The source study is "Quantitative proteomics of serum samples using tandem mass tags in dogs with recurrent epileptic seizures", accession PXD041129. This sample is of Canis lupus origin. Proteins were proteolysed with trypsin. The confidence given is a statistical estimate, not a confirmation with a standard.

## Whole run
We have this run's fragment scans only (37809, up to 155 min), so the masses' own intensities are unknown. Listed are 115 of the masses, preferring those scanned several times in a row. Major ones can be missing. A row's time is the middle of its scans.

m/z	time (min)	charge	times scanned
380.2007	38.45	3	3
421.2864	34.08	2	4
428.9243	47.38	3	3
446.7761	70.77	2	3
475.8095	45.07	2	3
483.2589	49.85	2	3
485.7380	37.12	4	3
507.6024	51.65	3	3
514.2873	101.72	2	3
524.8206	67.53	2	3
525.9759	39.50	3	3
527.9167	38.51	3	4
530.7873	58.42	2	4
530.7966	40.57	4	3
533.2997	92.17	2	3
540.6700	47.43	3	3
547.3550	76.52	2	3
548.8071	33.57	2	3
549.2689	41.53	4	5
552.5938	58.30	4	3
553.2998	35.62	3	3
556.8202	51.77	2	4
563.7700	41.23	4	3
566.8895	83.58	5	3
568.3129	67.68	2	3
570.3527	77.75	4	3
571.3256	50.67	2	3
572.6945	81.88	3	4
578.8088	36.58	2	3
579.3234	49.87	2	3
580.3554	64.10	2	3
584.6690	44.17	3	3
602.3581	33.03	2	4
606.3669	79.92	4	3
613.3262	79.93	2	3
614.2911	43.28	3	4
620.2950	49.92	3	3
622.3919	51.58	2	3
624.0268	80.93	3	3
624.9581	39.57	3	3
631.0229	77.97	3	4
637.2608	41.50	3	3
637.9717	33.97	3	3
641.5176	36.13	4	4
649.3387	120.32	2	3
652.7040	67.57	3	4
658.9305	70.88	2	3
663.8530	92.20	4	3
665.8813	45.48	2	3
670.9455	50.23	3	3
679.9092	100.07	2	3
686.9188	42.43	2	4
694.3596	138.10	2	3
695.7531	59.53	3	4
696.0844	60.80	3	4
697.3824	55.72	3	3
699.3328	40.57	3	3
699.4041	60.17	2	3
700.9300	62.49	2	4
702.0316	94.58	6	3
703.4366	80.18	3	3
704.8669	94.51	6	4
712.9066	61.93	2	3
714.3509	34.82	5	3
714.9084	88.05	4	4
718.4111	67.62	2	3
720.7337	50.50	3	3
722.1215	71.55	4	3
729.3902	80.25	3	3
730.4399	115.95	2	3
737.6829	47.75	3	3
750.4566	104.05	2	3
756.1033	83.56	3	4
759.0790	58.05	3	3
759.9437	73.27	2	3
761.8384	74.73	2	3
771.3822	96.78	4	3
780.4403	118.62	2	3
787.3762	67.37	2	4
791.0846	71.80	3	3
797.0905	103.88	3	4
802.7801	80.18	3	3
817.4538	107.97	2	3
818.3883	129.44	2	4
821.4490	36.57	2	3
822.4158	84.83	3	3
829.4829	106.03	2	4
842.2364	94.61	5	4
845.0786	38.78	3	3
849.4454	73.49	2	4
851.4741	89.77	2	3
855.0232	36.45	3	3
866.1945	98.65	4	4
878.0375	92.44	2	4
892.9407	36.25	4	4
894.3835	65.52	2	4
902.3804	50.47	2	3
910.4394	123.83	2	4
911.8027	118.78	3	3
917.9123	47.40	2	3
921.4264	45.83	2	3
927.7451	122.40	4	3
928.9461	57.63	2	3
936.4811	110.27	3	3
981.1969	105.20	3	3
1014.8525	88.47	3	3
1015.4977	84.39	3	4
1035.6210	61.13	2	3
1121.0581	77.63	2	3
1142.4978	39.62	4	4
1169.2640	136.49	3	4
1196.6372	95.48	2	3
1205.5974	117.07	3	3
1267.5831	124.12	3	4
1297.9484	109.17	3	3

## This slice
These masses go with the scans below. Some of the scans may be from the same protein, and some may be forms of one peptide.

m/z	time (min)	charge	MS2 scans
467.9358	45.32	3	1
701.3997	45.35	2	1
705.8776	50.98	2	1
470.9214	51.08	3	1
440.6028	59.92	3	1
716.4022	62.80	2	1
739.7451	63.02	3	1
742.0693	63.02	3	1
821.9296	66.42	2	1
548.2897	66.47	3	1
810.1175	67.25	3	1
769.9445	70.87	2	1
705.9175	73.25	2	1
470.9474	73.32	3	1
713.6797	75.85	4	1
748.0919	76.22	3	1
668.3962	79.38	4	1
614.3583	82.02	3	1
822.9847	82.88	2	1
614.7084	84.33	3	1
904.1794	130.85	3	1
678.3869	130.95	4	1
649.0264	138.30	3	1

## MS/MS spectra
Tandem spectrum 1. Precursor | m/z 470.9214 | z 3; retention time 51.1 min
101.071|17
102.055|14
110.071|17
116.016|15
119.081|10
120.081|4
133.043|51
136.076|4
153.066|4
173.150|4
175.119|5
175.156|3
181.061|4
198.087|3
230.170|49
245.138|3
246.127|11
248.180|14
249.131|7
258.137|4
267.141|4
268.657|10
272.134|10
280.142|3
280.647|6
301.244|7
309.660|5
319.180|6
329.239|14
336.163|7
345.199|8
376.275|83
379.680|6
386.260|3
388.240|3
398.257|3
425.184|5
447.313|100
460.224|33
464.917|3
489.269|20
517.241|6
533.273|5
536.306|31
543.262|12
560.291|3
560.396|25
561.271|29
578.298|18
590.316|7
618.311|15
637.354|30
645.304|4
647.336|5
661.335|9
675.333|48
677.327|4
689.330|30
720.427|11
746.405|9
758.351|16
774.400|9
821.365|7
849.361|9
Peak annotations: {"y1 +K[TMT6plex]": 376.275, "y2 +C[Carbamidomethyl]": 536.306, "y2++": 268.657, "y3 +T": 637.354, "y3++": 319.180, "b1 +[TMT6plex]-V": 329.239, "b2 +C[Carbamidomethyl]": 489.269, "b3 +E": 618.311, "b4 +G": 675.333, "b5 +V": 774.400, "a1": 301.244, "a3": 590.316, "a4": 647.336, "a5": 746.405, "prec-H2O+++": 464.917, "immonium E": 102.055, "immonium C(cam)": 133.043, "intact tag": 230.170}
Match: [TMT6plex]-VC[Carbamidomethyl]EGVTC[Carbamidomethyl]K[TMT6plex]
Conf.: near certain

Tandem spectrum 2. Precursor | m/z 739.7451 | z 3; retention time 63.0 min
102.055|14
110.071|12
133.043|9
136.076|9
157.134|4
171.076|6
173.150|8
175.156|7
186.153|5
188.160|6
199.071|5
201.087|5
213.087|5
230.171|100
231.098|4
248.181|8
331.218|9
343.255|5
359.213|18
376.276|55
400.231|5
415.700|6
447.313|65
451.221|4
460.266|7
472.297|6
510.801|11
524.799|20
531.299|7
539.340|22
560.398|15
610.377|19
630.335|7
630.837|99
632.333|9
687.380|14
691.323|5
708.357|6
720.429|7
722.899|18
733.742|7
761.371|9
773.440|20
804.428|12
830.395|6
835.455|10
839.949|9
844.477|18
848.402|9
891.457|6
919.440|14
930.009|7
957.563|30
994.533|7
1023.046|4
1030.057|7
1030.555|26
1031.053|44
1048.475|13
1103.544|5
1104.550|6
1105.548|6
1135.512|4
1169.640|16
Peak annotations: {"y1 +K[TMT6plex]": 376.276, "y2 +Y": 539.340, "y3 +A": 610.377, "y4 +Y": 773.440, "y5 +A": 844.477, "y6 +I": 957.563, "y8 +PD": 1169.640, "y12++": 930.009, "b1 +[TMT6plex]-E": 359.213, "b2 +T": 460.266, "b3 +A": 531.299, "b4 +C[Carbamidomethyl]": 691.323, "b5++ +K[TMT6plex]": 524.799, "b7++ +PD": 630.837, "b8++ +I": 687.380, "b9++ +A": 722.899, "b10++ +Y": 804.428, "b11++ +A": 839.949, "y10-NH3++": 835.455, "a1": 331.218, "prec-H2O+++": 733.742, "internal-PD": 213.087, "immonium E": 102.055, "immonium C(cam)": 133.043, "immonium Y": 136.076, "intact tag": 230.171}
Match: [TMT6plex]-ETAC[Carbamidomethyl]K[TMT6plex]PDIAYAYK[TMT6plex]
Conf.: near certain

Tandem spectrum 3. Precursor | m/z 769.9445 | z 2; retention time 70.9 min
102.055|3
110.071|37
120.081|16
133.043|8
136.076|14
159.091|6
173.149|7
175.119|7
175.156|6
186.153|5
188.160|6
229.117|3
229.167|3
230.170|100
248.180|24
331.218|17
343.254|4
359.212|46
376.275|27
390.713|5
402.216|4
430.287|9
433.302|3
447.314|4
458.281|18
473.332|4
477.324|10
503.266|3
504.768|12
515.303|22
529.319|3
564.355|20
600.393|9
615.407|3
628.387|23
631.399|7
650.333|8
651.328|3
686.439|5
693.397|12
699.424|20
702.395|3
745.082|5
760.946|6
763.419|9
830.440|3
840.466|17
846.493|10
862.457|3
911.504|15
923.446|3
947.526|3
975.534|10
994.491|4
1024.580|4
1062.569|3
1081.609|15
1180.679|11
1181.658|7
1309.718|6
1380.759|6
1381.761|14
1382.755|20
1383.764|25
Peak annotations: {"y1 +K[TMT6plex]": 376.275, "y2 +T": 477.324, "y3 +S": 564.355, "y4 +E": 693.397, "y5 +F": 840.466, "y6 +A": 911.504, "y7 +L": 1024.580, "y8 +G": 1081.609, "y9 +V": 1180.679, "b1 +[TMT6plex]-E": 359.212, "b2 +V": 458.281, "b3 +G": 515.303, "b4 +L": 628.387, "b5 +A": 699.424, "b6 +F": 846.493, "b7 +E": 975.534, "b8 +S": 1062.569, "a1": 331.218, "a2": 430.287, "a4": 600.393, "prec-H2O++": 760.946, "immonium E": 102.055, "immonium F": 120.081, "intact tag": 230.170}
Match: [TMT6plex]-EVGLAFESTK[TMT6plex]
Conf.: near certain

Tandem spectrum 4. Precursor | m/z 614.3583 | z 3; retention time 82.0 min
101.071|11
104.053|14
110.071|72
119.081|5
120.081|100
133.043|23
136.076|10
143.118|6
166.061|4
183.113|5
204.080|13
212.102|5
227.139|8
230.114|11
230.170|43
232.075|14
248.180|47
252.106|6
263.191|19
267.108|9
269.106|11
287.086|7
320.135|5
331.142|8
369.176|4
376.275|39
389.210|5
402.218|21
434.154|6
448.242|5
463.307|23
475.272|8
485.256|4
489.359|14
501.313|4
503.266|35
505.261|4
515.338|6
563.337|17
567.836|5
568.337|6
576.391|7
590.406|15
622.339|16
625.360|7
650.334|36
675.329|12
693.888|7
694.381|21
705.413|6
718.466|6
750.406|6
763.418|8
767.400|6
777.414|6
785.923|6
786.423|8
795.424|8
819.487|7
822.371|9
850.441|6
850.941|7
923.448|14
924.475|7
Peak annotations: {"y1 +K[TMT6plex]": 376.275, "y2 +L": 489.359, "y3 +T": 590.406, "y4 +Q": 718.466, "b3 +[TMT6plex]-YGI": 563.337, "b4 +M": 694.381, "b5 +T": 795.424, "b5-H2O": 777.414, "immonium Q": 101.071, "immonium M": 104.053, "immonium Y": 136.076, "intact tag": 230.170}
Match: [TMT6plex]-YGIMTQVTQTLK[TMT6plex]
Conf.: near certain

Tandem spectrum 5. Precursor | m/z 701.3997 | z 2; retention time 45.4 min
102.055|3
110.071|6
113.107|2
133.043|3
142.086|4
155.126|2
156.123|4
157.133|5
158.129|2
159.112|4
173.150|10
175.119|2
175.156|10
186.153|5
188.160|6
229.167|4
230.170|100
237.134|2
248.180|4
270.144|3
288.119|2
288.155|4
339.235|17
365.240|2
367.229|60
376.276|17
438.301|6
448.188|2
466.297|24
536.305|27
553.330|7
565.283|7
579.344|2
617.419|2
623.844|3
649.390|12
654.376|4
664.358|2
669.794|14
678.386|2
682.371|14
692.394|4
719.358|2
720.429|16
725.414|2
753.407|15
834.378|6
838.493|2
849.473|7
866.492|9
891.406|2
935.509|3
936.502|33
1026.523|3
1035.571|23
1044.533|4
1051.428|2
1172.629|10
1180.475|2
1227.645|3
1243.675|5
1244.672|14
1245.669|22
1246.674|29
Peak annotations: {"y1 +K[TMT6plex]": 376.276, "y2 +C[Carbamidomethyl]": 536.305, "y3 +I": 649.390, "y4 +A": 720.429, "y5 +E": 849.473, "y6 +S": 936.502, "y7 +V": 1035.571, "b1 +[TMT6plex]-H": 367.229, "b2 +V": 466.297, "b3 +S": 553.330, "b4 +E": 682.371, "b5 +A": 753.407, "b6 +I": 866.492, "b7 +C[Carbamidomethyl]": 1026.523, "b4-H2O": 664.358, "a1": 339.235, "a2": 438.301, "a4": 654.376, "a5": 725.414, "a6": 838.493, "prec-H2O++": 692.394, "internal-SEA": 288.119, "immonium E": 102.055, "immonium H": 110.071, "immonium C(cam)": 133.043, "intact tag": 230.170}
Match: [TMT6plex]-HVSEAIC[Carbamidomethyl]K[TMT6plex]
Conf.: near certain

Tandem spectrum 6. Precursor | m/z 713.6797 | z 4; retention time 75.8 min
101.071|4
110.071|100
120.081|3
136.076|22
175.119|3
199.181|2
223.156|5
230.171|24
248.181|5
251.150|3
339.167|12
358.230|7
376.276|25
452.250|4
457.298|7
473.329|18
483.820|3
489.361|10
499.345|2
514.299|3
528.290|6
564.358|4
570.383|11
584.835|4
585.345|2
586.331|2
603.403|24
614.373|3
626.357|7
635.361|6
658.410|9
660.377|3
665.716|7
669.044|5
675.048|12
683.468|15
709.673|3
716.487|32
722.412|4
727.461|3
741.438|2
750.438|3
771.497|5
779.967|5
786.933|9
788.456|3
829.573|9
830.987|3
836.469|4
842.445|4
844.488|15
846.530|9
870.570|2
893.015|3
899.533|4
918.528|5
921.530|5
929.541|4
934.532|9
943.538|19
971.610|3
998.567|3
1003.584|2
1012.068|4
Peak annotations: {"y1 +K[TMT6plex]": 376.276, "y2 +I": 489.361, "y3 +N": 603.403, "y4 +L": 716.487, "y5 +I": 829.573, "y6++ +H": 483.820, "y13++": 1003.584, "b1 +[TMT6plex]-Q": 358.230, "b2 +V": 457.298, "b3 +L": 570.383, "b4 +L": 683.468, "b5 +Y": 846.530, "b9++": 779.967, "b10++ +E": 844.488, "b11++ +P": 893.015, "b12++ +T": 943.538, "b13++ +H": 1012.068, "b13+++": 675.048, "b15+++ +IL": 750.438, "b16+++ +N": 788.456, "b12-H2O++": 934.532, "internal-HI-CO": 223.156, "internal-HI": 251.150, "internal-PEK[TMT6plex]EE": 842.445, "immonium Q": 101.071, "immonium H": 110.071, "immonium Y": 136.076, "intact tag": 230.171}
Match: [TMT6plex]-QVLLYPEK[TMT6plex]EEPTHILNIK[TMT6plex]
Conf.: near certain

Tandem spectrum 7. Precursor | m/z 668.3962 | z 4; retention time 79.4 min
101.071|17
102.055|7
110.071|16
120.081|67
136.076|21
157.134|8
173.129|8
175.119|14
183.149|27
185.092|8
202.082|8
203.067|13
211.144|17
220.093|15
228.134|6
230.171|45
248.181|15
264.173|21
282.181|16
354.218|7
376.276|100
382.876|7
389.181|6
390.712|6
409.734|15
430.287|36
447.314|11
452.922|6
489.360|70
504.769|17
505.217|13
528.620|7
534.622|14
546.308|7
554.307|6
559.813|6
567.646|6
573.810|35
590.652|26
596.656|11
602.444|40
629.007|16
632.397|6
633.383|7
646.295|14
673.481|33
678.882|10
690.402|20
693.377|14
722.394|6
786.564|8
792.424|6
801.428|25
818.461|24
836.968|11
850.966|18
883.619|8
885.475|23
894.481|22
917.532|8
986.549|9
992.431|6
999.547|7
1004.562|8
Peak annotations: {"y1 +K[TMT6plex]": 376.276, "y2 +I": 489.360, "y3 +L": 602.444, "y4 +A": 673.481, "y5 +L": 786.564, "y6 +P": 883.619, "b5++": 573.810, "b5+++": 382.876, "b7++ +PI": 678.882, "b7+++": 452.922, "b8++ +S": 722.394, "b10++ +TG": 801.428, "b10+++": 534.622, "b11++ +V": 850.966, "b11+++": 567.646, "b12++ +S": 894.481, "b12+++": 596.656, "b13+++ +P": 629.007, "b14++ +L": 999.547, "b10-H2O++": 792.424, "b12-H2O++": 885.475, "internal-PI-CO": 183.149, "internal-SP": 185.092, "internal-PI": 211.144, "internal-PLA": 282.181, "immonium H": 110.071, "immonium F": 120.081, "intact tag": 230.171}
Match: [TMT6plex]-C[Carbamidomethyl]DHFK[TMT6plex]PISTGVSPLALIK[TMT6plex]
Conf.: near certain

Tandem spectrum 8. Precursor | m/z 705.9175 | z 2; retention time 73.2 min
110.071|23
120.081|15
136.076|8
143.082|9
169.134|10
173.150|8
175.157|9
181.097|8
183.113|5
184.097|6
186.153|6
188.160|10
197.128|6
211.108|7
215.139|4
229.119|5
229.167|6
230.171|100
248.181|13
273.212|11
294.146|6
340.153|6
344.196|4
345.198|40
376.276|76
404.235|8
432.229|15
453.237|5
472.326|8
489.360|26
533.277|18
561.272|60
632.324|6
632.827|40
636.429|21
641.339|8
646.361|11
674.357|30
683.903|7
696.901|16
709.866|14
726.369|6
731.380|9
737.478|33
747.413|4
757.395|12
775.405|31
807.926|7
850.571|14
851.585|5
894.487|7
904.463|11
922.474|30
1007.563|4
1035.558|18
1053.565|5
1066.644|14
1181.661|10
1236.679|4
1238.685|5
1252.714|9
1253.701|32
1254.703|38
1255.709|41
Peak annotations: {"y1 +K[TMT6plex]": 376.276, "y2 +I": 489.360, "y3 +F": 636.429, "y4 +T": 737.478, "y7 +SEI": 1066.644, "b1 +[TMT6plex]-D": 345.198, "b2 +S": 432.229, "b3 +E": 561.272, "b4 +I": 674.357, "b5 +T": 775.405, "b6 +F": 922.474, "b7 +I": 1035.558, "b5-H2O": 757.395, "b6-H2O": 904.463, "a2": 404.235, "a3": 533.277, "a4": 646.361, "a5": 747.413, "a7": 1007.563, "internal-IT-H2O": 197.128, "internal-IT": 215.139, "immonium F": 120.081, "intact tag": 230.171}
Match: [TMT6plex]-DSEITFIK[TMT6plex]
Conf.: near certain

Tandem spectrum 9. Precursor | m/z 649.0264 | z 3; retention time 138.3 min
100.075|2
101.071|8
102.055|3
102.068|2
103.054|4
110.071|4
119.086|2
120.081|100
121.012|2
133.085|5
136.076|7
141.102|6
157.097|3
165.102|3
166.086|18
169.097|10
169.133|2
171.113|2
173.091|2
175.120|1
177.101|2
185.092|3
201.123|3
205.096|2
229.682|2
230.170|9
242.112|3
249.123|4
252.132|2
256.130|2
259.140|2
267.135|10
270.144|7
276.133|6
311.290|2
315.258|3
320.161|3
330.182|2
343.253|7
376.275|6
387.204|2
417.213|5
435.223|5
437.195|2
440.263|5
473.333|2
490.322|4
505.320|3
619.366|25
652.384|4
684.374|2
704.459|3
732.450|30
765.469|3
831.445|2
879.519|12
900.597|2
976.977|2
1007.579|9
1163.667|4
Peak annotations: {"y1 +F": 166.086, "y2 +T": 267.135, "y4 +PA": 435.223, "b1 +[TMT6plex]-I": 343.253, "b2 +F": 490.322, "b3 +E": 619.366, "b4 +L": 732.450, "b5 +F": 879.519, "b6 +Q": 1007.579, "b8 +VG": 1163.667, "y2-H2O": 249.123, "y3-H2O": 320.161, "y4-H2O": 417.213, "a1": 315.258, "a4": 704.459, "internal-PA-CO": 141.102, "internal-VG": 157.097, "internal-PA": 169.097, "internal-AT": 173.091, "internal-GF-CO": 177.101, "internal-SP": 185.092, "internal-LS": 201.123, "internal-GF": 205.096, "internal-SPA": 256.130, "internal-PAT": 270.144, "internal-FQ": 276.133, "immonium Q": 101.071, "immonium E": 102.055, "immonium F": 120.081, "intact tag": 230.170}
Match: [TMT6plex]-IFELFQVGFLSPATF
Conf.: near certain

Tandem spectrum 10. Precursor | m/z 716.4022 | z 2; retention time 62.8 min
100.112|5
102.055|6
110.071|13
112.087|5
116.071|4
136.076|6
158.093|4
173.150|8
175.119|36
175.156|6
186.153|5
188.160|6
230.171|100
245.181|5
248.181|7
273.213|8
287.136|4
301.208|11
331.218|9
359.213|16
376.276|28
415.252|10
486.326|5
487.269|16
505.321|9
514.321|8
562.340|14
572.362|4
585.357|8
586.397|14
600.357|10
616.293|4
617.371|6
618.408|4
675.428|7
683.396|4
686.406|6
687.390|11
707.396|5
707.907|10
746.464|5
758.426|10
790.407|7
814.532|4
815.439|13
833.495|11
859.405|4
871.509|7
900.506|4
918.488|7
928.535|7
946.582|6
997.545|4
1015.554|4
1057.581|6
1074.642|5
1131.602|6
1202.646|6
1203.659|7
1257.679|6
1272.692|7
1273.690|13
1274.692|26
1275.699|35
Peak annotations: {"y1 +R": 175.119, "y5": 617.371, "y8 +ATE": 918.488, "y10 +NV": 1131.602, "b1 +[TMT6plex]-A": 301.208, "b2 +N": 415.252, "b3 +V": 514.321, "b4 +A": 585.357, "b5 +T": 686.406, "b6 +E": 815.439, "b7 +I": 928.535, "b8 +S": 1015.554, "b10 +IE": 1257.679, "y1-NH3": 158.093, "y2-NH3": 287.136, "b8-H2O": 997.545, "a1": 273.213, "a3": 486.326, "prec-H2O++": 707.396, "immonium E": 102.055, "immonium R-NH3": 112.087, "intact tag": 230.171}
Match: [TMT6plex]-ANVATEISIER
Conf.: near certain

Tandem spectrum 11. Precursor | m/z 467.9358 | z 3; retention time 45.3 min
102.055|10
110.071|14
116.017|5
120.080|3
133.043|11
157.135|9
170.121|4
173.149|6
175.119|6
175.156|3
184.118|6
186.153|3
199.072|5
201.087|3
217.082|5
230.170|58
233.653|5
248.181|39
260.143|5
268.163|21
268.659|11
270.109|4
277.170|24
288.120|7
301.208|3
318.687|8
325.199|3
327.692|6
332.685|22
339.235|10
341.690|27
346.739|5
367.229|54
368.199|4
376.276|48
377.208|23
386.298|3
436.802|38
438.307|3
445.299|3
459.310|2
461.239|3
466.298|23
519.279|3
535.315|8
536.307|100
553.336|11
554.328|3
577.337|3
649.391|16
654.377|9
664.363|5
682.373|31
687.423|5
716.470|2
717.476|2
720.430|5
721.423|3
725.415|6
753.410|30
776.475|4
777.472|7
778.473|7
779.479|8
The same neutral mass as scan 5, in a different charge state and at about the same time. The peaks in common include that scan's b2, b3, b4, b5, y1, y2, y3 and y4.
Peak annotations: {"y1 +K[TMT6plex]": 376.276, "y2 +C[Carbamidomethyl]": 536.307, "y2++": 268.659, "y3 +I": 649.391, "y3++": 325.199, "y4 +A": 720.430, "b1 +[TMT6plex]-H": 367.229, "b1++": 184.118, "b2 +V": 466.298, "b2++": 233.653, "b3 +S": 553.336, "b3++": 277.170, "b4 +E": 682.373, "b4++": 341.690, "b5 +A": 753.410, "b5++": 377.208, "y2-NH3": 519.279, "y2-NH3++": 260.143, "b3-H2O": 535.315, "b3-H2O++": 268.163, "b4-H2O": 664.363, "b4-H2O++": 332.685, "b5-H2O++": 368.199, "a1": 339.235, "a2": 438.307, "a4": 654.377, "a5": 725.415, "internal-SE-H2O": 199.072, "internal-EA": 201.087, "internal-SE": 217.082, "internal-SEA-H2O": 270.109, "internal-SEA": 288.120, "immonium E": 102.055, "immonium H": 110.071, "immonium C(cam)": 133.043, "intact tag": 230.170}
Match: [TMT6plex]-HVSEAIC[Carbamidomethyl]K[TMT6plex]
Conf.: near certain

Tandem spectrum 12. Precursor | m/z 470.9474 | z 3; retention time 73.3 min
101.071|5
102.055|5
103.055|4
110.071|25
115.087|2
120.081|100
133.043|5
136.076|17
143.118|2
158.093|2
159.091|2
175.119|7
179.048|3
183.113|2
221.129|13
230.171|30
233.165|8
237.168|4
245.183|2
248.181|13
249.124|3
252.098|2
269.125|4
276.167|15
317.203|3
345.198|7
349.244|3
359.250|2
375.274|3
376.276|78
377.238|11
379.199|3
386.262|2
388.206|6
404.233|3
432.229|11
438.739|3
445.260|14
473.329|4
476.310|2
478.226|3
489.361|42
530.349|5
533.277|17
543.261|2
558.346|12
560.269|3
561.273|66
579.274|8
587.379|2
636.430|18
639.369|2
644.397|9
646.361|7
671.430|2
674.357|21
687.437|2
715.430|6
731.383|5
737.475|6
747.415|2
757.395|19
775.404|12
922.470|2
The same neutral mass as scan 8, in a different charge state and at about the same time. Recurring here: that scan's b3, b4, b5, b6, y1, y2, y3 and y4.
Peak annotations: {"y1 +K[TMT6plex]": 376.276, "y2 +I": 489.361, "y2++": 245.183, "y3 +F": 636.430, "y4 +T": 737.475, "b1 +[TMT6plex]-D": 345.198, "b2 +S": 432.229, "b3 +E": 561.273, "b4 +I": 674.357, "b5 +T": 775.404, "b6 +F": 922.470, "y1-NH3": 359.250, "b3-H2O": 543.261, "b5-H2O": 757.395, "a1": 317.203, "a2": 404.233, "a3": 533.277, "a4": 646.361, "a5": 747.415, "internal-TF-CO": 221.129, "internal-TF": 249.124, "immonium E": 102.055, "immonium F": 120.081, "intact tag": 230.171}
Match: [TMT6plex]-DSEITFIK[TMT6plex]
Conf.: near certain

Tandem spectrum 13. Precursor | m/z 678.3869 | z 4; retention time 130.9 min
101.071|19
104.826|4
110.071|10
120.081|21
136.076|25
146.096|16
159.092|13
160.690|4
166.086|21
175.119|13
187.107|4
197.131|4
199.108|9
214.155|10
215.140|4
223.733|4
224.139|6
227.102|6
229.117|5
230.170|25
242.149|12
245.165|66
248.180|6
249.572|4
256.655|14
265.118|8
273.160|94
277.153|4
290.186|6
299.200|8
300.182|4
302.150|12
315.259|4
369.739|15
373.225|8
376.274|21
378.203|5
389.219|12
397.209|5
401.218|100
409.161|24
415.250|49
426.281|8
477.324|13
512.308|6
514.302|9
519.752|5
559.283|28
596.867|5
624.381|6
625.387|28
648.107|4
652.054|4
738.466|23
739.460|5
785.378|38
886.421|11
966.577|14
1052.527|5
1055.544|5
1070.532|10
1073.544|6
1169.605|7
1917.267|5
Peak annotations: {"y1 +R": 175.119, "y5": 559.283, "y7 +PE": 785.378, "y8 +T": 886.421, "y10 +AL": 1070.532, "y11 +V": 1169.605, "b2 +[TMT6plex]-AN": 415.250, "b3 +P": 512.308, "b4 +L": 625.387, "b5 +L": 738.466, "b7 +ID": 966.577, "y10-H2O": 1052.527, "internal-TYL": 378.203, "immonium Y": 136.076, "intact tag": 230.170}
Match: [TMT6plex]-ANPLLIDVVTYLVALTPEPSAER
Conf.: near certain

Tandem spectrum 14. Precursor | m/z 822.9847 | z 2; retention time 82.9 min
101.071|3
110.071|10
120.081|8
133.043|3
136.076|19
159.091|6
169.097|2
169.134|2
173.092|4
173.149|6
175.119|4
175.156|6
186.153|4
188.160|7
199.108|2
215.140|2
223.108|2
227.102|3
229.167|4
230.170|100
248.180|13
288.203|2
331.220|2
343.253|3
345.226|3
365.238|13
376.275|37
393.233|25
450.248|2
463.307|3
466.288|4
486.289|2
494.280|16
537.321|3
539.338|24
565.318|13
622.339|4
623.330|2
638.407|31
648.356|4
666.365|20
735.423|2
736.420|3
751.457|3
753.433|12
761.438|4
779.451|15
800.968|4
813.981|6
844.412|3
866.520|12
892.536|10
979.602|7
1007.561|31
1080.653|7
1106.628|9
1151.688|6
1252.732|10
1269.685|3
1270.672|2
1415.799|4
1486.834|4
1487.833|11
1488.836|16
Peak annotations: {"y1 +K[TMT6plex]": 376.275, "y2 +Y": 539.338, "y3 +V": 638.407, "y4 +D": 753.433, "y5 +L": 866.520, "y6 +L": 979.602, "y7 +T": 1080.653, "y8 +A": 1151.688, "y9 +T": 1252.732, "b1 +[TMT6plex]-Y": 393.233, "b2 +T": 494.280, "b3 +A": 565.318, "b4 +T": 666.365, "b5 +L": 779.451, "b6 +L": 892.536, "b7 +D": 1007.561, "b8 +V": 1106.628, "b9 +Y": 1269.685, "y4-H2O": 735.423, "b4-H2O": 648.356, "b5-H2O": 761.438, "a1": 365.238, "a2": 466.288, "a3": 537.321, "a5": 751.457, "prec-H2O++": 813.981, "internal-TA": 173.092, "internal-TL": 215.140, "immonium Y": 136.076, "intact tag": 230.170}
Match: [TMT6plex]-YTATLLDVYK[TMT6plex]
Conf.: near certain

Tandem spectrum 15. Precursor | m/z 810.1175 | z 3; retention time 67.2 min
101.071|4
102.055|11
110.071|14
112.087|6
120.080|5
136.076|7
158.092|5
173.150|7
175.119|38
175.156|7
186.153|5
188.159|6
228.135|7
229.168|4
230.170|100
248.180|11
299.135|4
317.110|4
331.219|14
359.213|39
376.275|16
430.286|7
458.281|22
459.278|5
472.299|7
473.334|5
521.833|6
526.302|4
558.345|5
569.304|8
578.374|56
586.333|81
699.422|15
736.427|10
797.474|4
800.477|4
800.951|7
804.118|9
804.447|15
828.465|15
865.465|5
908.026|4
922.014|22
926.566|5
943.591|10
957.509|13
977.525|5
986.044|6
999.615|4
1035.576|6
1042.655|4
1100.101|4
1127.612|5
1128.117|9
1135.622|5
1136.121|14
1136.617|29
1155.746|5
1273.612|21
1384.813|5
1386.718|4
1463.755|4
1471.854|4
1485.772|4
Peak annotations: {"y1 +R": 175.119, "y7": 943.591, "y7++": 472.299, "y8 +V": 1042.655, "y8++": 521.833, "y9 +L": 1155.746, "y9++": 578.374, "y12 +GGD": 1384.813, "y13 +S": 1471.854, "y13++": 736.427, "y14++ +E": 800.951, "y15++ +E": 865.465, "y17++ +QL": 986.044, "y18++ +V": 1035.576, "b1 +[TMT6plex]-E": 359.213, "b2 +V": 458.281, "b3 +Q": 586.333, "b4 +L": 699.422, "b5 +E": 828.465, "b6 +E": 957.509, "b10": 1273.612, "b12 +LV": 1485.772, "b13++ +K[TMT6plex]": 922.014, "b18++": 1127.612, "y1-NH3": 158.092, "y7-NH3": 926.566, "y17-NH3++": 977.525, "a1": 331.219, "a2": 430.286, "a3": 558.345, "a5": 800.477, "prec-H2O+++": 804.118, "prec-NH3+++": 804.447, "internal-VQ": 228.135, "internal-PGGS": 299.135, "internal-SGGD": 317.110, "immonium Q": 101.071, "immonium E": 102.055, "immonium R-NH3": 112.087, "intact tag": 230.170, "b18++ iso1": 1128.117}
Match: [TMT6plex]-EVQLEESGGDLVK[TMT6plex]PGGSLR
Conf.: likely

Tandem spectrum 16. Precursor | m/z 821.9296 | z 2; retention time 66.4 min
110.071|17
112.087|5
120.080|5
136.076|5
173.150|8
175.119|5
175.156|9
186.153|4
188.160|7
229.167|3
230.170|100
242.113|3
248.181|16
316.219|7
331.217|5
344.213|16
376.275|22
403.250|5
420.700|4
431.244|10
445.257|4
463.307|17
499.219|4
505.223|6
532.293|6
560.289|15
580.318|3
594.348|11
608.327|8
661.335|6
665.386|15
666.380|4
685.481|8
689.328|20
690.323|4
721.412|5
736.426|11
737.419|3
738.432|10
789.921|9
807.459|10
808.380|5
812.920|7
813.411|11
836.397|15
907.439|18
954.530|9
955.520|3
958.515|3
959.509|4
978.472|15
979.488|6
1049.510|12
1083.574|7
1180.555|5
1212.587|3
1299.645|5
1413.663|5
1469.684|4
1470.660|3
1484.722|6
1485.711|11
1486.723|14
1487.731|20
Peak annotations: {"y1 +K[TMT6plex]": 376.275, "y2 +S": 463.307, "y3 +M": 594.348, "y4 +A": 665.386, "y5 +A": 736.426, "y6 +A": 807.459, "y7 +F": 954.530, "y8 +E": 1083.574, "y10 +SE": 1299.645, "b1 +[TMT6plex]-N": 344.213, "b2 +S": 431.244, "b3 +E": 560.289, "b4 +E": 689.328, "b5 +F": 836.397, "b6 +A": 907.439, "b7 +A": 978.472, "b8 +A": 1049.510, "b9 +M": 1180.555, "a1": 316.219, "a2": 403.250, "a3": 532.293, "a4": 661.335, "prec-H2O++": 812.920, "prec-NH3++": 813.411, "immonium F": 120.080, "intact tag": 230.170}
Match: [TMT6plex]-NSEEFAAAMSK[TMT6plex]
Conf.: near certain

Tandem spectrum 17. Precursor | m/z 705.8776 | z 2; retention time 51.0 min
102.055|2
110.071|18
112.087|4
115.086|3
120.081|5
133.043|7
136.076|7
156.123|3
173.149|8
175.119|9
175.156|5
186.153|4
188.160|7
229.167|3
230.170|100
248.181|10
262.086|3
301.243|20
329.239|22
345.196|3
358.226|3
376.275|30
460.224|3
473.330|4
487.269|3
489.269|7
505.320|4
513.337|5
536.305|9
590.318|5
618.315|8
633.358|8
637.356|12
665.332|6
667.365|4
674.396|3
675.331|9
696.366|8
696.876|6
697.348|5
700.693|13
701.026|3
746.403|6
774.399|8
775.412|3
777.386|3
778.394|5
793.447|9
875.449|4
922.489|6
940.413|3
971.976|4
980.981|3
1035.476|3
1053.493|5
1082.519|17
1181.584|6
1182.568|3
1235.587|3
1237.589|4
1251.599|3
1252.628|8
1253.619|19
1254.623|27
The same neutral mass as scan 1, in a different charge state and at about the same time. The peaks in common include that scan's b1, b2, b3, b4, b5, y1, y2 and y3.
Peak annotations: {"y1 +K[TMT6plex]": 376.275, "y2 +C[Carbamidomethyl]": 536.305, "y3 +T": 637.356, "y5 +GV": 793.447, "y6 +E": 922.489, "y7 +C[Carbamidomethyl]": 1082.519, "b1 +[TMT6plex]-V": 329.239, "b2 +C[Carbamidomethyl]": 489.269, "b3 +E": 618.315, "b4 +G": 675.331, "b5 +V": 774.399, "b6 +T": 875.449, "b7 +C[Carbamidomethyl]": 1035.476, "a1": 301.243, "a3": 590.318, "a5": 746.403, "prec-H2O++": 696.876, "immonium E": 102.055, "immonium C(cam)": 133.043, "intact tag": 230.170}
Match: [TMT6plex]-VC[Carbamidomethyl]EGVTC[Carbamidomethyl]K[TMT6plex]
Conf.: near certain

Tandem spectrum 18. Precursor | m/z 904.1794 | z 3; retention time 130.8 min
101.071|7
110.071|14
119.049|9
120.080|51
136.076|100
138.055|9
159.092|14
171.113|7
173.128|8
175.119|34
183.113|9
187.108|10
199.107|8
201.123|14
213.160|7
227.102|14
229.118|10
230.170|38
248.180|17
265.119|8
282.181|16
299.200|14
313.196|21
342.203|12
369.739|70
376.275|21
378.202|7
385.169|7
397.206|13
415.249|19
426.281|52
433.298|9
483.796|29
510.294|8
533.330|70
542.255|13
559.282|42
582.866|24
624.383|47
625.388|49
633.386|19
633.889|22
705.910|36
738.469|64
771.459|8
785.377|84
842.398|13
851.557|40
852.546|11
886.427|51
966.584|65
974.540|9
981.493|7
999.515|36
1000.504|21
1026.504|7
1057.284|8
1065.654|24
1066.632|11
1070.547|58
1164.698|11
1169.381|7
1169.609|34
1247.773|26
The same neutral mass as scan 13, at another charge and at about the same time. Recurring here: that scan's b5, b7, y1, y5, y7, y8, y10 and y11.
Peak annotations: {"y1 +R": 175.119, "y5": 559.282, "y7 +PE": 785.377, "y8 +T": 886.427, "y9 +L": 999.515, "y10 +A": 1070.547, "y11 +V": 1169.609, "b2 +[TMT6plex]-AN": 415.249, "b4 +PL": 625.388, "b5 +L": 738.469, "b6 +I": 851.557, "b7 +D": 966.584, "b8 +V": 1065.654, "y5-NH3": 542.255, "y9-H2O": 981.493, "b10-H2O": 1247.773, "internal-VA": 171.113, "internal-VT-CO": 173.128, "internal-VT-H2O": 183.113, "internal-TP": 199.107, "internal-VT": 201.123, "internal-LV": 213.160, "internal-PE": 227.102, "internal-ID": 229.118, "internal-TY": 265.119, "internal-LID": 342.203, "internal-TYL": 378.202, "internal-EPSA": 385.169, "immonium Y": 136.076, "intact tag": 230.170}
Match: [TMT6plex]-ANPLLIDVVTYLVALTPEPSAER
Conf.: near certain

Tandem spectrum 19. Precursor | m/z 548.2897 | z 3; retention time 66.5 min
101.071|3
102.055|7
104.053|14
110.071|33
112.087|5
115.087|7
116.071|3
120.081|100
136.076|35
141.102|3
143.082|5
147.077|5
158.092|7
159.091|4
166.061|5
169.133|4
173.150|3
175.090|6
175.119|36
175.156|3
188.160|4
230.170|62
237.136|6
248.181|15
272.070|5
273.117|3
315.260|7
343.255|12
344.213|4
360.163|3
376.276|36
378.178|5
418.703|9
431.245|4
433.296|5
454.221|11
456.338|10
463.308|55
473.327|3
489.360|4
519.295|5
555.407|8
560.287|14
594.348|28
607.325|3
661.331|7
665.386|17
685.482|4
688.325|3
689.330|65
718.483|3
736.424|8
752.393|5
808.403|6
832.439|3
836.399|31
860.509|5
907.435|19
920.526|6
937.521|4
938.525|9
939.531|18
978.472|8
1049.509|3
Same neutral mass as scan 16, in a different charge state and at about the same time. Recurring here: scan 16's b6, b7, b8, y1, y2, y3, y4 and y5.
Peak annotations: {"y1 +K[TMT6plex]": 376.276, "y2 +S": 463.308, "y3 +M": 594.348, "y4 +A": 665.386, "y5 +A": 736.424, "b1 +[TMT6plex]-N": 344.213, "b2 +S": 431.245, "b3 +E": 560.287, "b4 +E": 689.330, "b5 +F": 836.399, "b6 +A": 907.435, "b7 +A": 978.472, "b8 +A": 1049.509, "a4": 661.331, "a5": 808.403, "internal-AA-CO": 115.087, "internal-AA": 143.082, "immonium E": 102.055, "immonium M": 104.053, "immonium F": 120.081, "intact tag": 230.170}
Match: [TMT6plex]-NSEEFAAAMSK[TMT6plex]
Conf.: near certain

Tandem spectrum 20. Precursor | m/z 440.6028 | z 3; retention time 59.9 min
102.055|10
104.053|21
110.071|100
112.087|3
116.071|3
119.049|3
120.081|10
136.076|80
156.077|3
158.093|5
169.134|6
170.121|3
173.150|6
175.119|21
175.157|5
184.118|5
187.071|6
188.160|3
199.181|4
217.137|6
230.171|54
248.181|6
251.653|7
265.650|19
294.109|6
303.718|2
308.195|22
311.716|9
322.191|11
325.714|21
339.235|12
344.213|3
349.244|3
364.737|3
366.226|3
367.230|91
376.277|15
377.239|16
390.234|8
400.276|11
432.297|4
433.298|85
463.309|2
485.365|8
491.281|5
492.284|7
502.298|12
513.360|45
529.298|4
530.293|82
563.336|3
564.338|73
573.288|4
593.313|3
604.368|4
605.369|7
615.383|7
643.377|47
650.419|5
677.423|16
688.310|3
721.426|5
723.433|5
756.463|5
Peak annotations: {"y1 +K[TMT6plex]": 376.277, "y2 +G": 433.298, "y3 +M": 564.338, "y4 +I": 677.423, "b1 +[TMT6plex]-H": 367.230, "b1++": 184.118, "b2 +Y": 530.293, "b2++": 265.650, "b3 +L": 643.377, "b3++": 322.191, "b4 +I": 756.463, "a1": 339.235, "a2": 502.298, "a3": 615.383, "immonium M": 104.053, "immonium H": 110.071, "immonium Y": 136.076, "intact tag": 230.171}
Match: [TMT6plex]-HYLIMGK[TMT6plex]
Conf.: near certain

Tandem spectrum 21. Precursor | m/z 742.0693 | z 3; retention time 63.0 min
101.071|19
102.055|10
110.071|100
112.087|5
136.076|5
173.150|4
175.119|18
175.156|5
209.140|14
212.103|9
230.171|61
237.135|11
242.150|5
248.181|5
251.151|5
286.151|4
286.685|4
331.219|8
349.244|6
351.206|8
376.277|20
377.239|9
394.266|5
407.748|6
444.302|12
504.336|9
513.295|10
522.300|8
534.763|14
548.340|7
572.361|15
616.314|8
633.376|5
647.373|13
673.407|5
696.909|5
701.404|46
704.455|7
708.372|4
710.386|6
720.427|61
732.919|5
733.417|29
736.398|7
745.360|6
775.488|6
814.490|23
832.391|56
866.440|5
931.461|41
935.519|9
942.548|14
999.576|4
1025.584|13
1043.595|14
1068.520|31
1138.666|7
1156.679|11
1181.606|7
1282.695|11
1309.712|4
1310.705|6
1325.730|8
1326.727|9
Peak annotations: {"y1 +R": 175.119, "y5": 616.314, "y6 +E": 745.360, "y7 +S": 832.391, "y8 +V": 931.461, "y9 +H": 1068.520, "y9++": 534.763, "y10 +L": 1181.606, "b1 +[TMT6plex]-T": 331.219, "b2 +I": 444.302, "b3 +Q": 572.361, "b4 +E": 701.404, "b5 +L": 814.490, "b6 +Q": 942.548, "b7 +T": 1043.595, "b8 +L": 1156.679, "b9++ +H": 647.373, "b10++ +V": 696.909, "y2-NH3": 286.151, "b7-H2O": 1025.584, "b8-H2O": 1138.666, "a4": 673.407, "prec-NH3+++": 736.398, "internal-HV-CO": 209.140, "internal-HV": 237.135, "internal-IQ": 242.150, "internal-LH": 251.151, "immonium Q": 101.071, "immonium E": 102.055, "immonium H": 110.071, "immonium R-NH3": 112.087, "intact tag": 230.171}
Match: [TMT6plex]-TIQELQTLHVSEQNAQR
Conf.: near certain

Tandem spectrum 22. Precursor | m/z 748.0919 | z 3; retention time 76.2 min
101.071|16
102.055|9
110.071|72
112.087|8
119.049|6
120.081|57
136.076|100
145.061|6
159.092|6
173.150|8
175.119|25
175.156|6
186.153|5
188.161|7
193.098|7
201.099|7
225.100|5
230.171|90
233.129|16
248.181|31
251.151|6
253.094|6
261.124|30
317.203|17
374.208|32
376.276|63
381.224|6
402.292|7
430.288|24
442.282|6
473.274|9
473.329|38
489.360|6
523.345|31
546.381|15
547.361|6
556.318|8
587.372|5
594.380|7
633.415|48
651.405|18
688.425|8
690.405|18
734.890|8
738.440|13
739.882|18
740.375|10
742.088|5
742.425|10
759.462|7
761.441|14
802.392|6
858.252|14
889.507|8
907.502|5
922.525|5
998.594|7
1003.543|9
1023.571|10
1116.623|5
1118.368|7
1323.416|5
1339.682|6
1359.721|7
Peak annotations: {"y1 +K[TMT6plex]": 376.276, "y2 +L": 489.360, "y3 +G": 546.381, "y4 +S": 633.415, "y6++ +HL": 442.282, "y7 +D": 998.594, "b1 +[TMT6plex]-S": 317.203, "b2 +L": 430.288, "b4 +PY": 690.405, "b5 +A": 761.441, "b6 +Q": 889.507, "b7 +N": 1003.543, "b8 +L": 1116.623, "b10 +QD": 1359.721, "b11-H2O++": 739.882, "b11-NH3++": 740.375, "a2": 402.292, "prec-H2O+++": 742.088, "internal-SG": 145.061, "internal-DH-CO": 225.100, "internal-PY-CO": 233.129, "internal-HL": 251.151, "internal-DH": 253.094, "internal-PY": 261.124, "internal-LPY": 374.208, "immonium Q": 101.071, "immonium H": 110.071, "immonium Y": 136.076, "intact tag": 230.171, "prec-H2O+++ iso1": 742.425}
Match: [TMT6plex]-SLPYAQNLQDHLSGLK[TMT6plex]
Conf.: near certain

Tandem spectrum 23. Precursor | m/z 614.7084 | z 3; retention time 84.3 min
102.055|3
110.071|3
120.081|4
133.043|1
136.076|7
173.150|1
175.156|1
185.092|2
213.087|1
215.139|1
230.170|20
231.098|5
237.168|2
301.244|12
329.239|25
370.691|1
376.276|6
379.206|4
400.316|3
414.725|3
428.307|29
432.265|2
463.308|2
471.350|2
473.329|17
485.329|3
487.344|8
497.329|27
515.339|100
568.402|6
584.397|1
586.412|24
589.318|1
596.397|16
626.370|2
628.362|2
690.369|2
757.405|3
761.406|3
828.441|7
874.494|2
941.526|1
Peak annotations: {"y1 +K[TMT6plex]": 376.276, "y2 +P": 473.329, "y2++": 237.168, "y3 +L": 586.412, "b4": 628.362, "b5 +E": 757.405, "b6 +A": 828.441, "b7 +L": 941.526, "y3-H2O": 568.402, "immonium E": 102.055, "intact tag": 230.170}
Match: [TMT6plex]-GLNNEALTTLLPK[TMT6plex]
Conf.: near certain

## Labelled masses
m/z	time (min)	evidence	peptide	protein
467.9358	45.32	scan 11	[TMT6plex]-HVSEAIC[Carbamidomethyl]K[TMT6plex]	APOB
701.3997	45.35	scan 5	[TMT6plex]-HVSEAIC[Carbamidomethyl]K[TMT6plex]	APOB
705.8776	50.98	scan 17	[TMT6plex]-VC[Carbamidomethyl]EGVTC[Carbamidomethyl]K[TMT6plex]	Complement C5 (A0A8I3NVC1)
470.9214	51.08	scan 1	[TMT6plex]-VC[Carbamidomethyl]EGVTC[Carbamidomethyl]K[TMT6plex]	Complement C5 (A0A8I3NVC1)
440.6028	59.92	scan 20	[TMT6plex]-HYLIMGK[TMT6plex]	Complement C5 (A0A8I3NVC1)
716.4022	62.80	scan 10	[TMT6plex]-ANVATEISIER	APOB
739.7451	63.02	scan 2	[TMT6plex]-ETAC[Carbamidomethyl]K[TMT6plex]PDIAYAYK[TMT6plex]	Complement C5 (A0A8I3NVC1)
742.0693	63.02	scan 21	[TMT6plex]-TIQELQTLHVSEQNAQR	APOB
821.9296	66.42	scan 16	[TMT6plex]-NSEEFAAAMSK[TMT6plex]	APOB
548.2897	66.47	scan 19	[TMT6plex]-NSEEFAAAMSK[TMT6plex]	APOB
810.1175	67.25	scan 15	[TMT6plex]-EVQLEESGGDLVK[TMT6plex]PGGSLR (uncertain)	-
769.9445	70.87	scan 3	[TMT6plex]-EVGLAFESTK[TMT6plex]	APOB
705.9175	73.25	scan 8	[TMT6plex]-DSEITFIK[TMT6plex]	Complement C5 (A0A8I3NVC1)
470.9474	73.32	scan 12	[TMT6plex]-DSEITFIK[TMT6plex]	Complement C5 (A0A8I3NVC1)
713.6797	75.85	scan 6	[TMT6plex]-QVLLYPEK[TMT6plex]EEPTHILNIK[TMT6plex]	APOB
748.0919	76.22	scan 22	[TMT6plex]-SLPYAQNLQDHLSGLK[TMT6plex]	a variant or close relative of APOB
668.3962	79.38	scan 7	[TMT6plex]-C[Carbamidomethyl]DHFK[TMT6plex]PISTGVSPLALIK[TMT6plex]	APOB
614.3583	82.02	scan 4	[TMT6plex]-YGIMTQVTQTLK[TMT6plex]	APOB
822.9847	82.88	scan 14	[TMT6plex]-YTATLLDVYK[TMT6plex]	Complement C5 (A0A8I3NVC1)
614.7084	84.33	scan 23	[TMT6plex]-GLNNEALTTLLPK[TMT6plex]	APOB
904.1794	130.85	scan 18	[TMT6plex]-ANPLLIDVVTYLVALTPEPSAER	APOB
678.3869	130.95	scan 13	[TMT6plex]-ANPLLIDVVTYLVALTPEPSAER	APOB
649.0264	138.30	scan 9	[TMT6plex]-IFELFQVGFLSPATF	Complement C5 (A0A8I3NVC1)

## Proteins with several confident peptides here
- Scans 1, 2, 8, 9, 12, 14, 17 and 20: 6 peptides of Complement C5 (C5, A0A8I3NVC1). These scans cover residues 1479-1493, 1519-1526, 1550-1562, 1577-1586, 1595-1602 and 1616-1622 of its 1680 residues.
- Scans 3, 4, 5, 6, 7, 10, 11, 13, 16, 18, 19, 21, 22 and 23: 11 peptides of Apolipoprotein B (APOB, A0A8I3S4D1) or of its close relatives.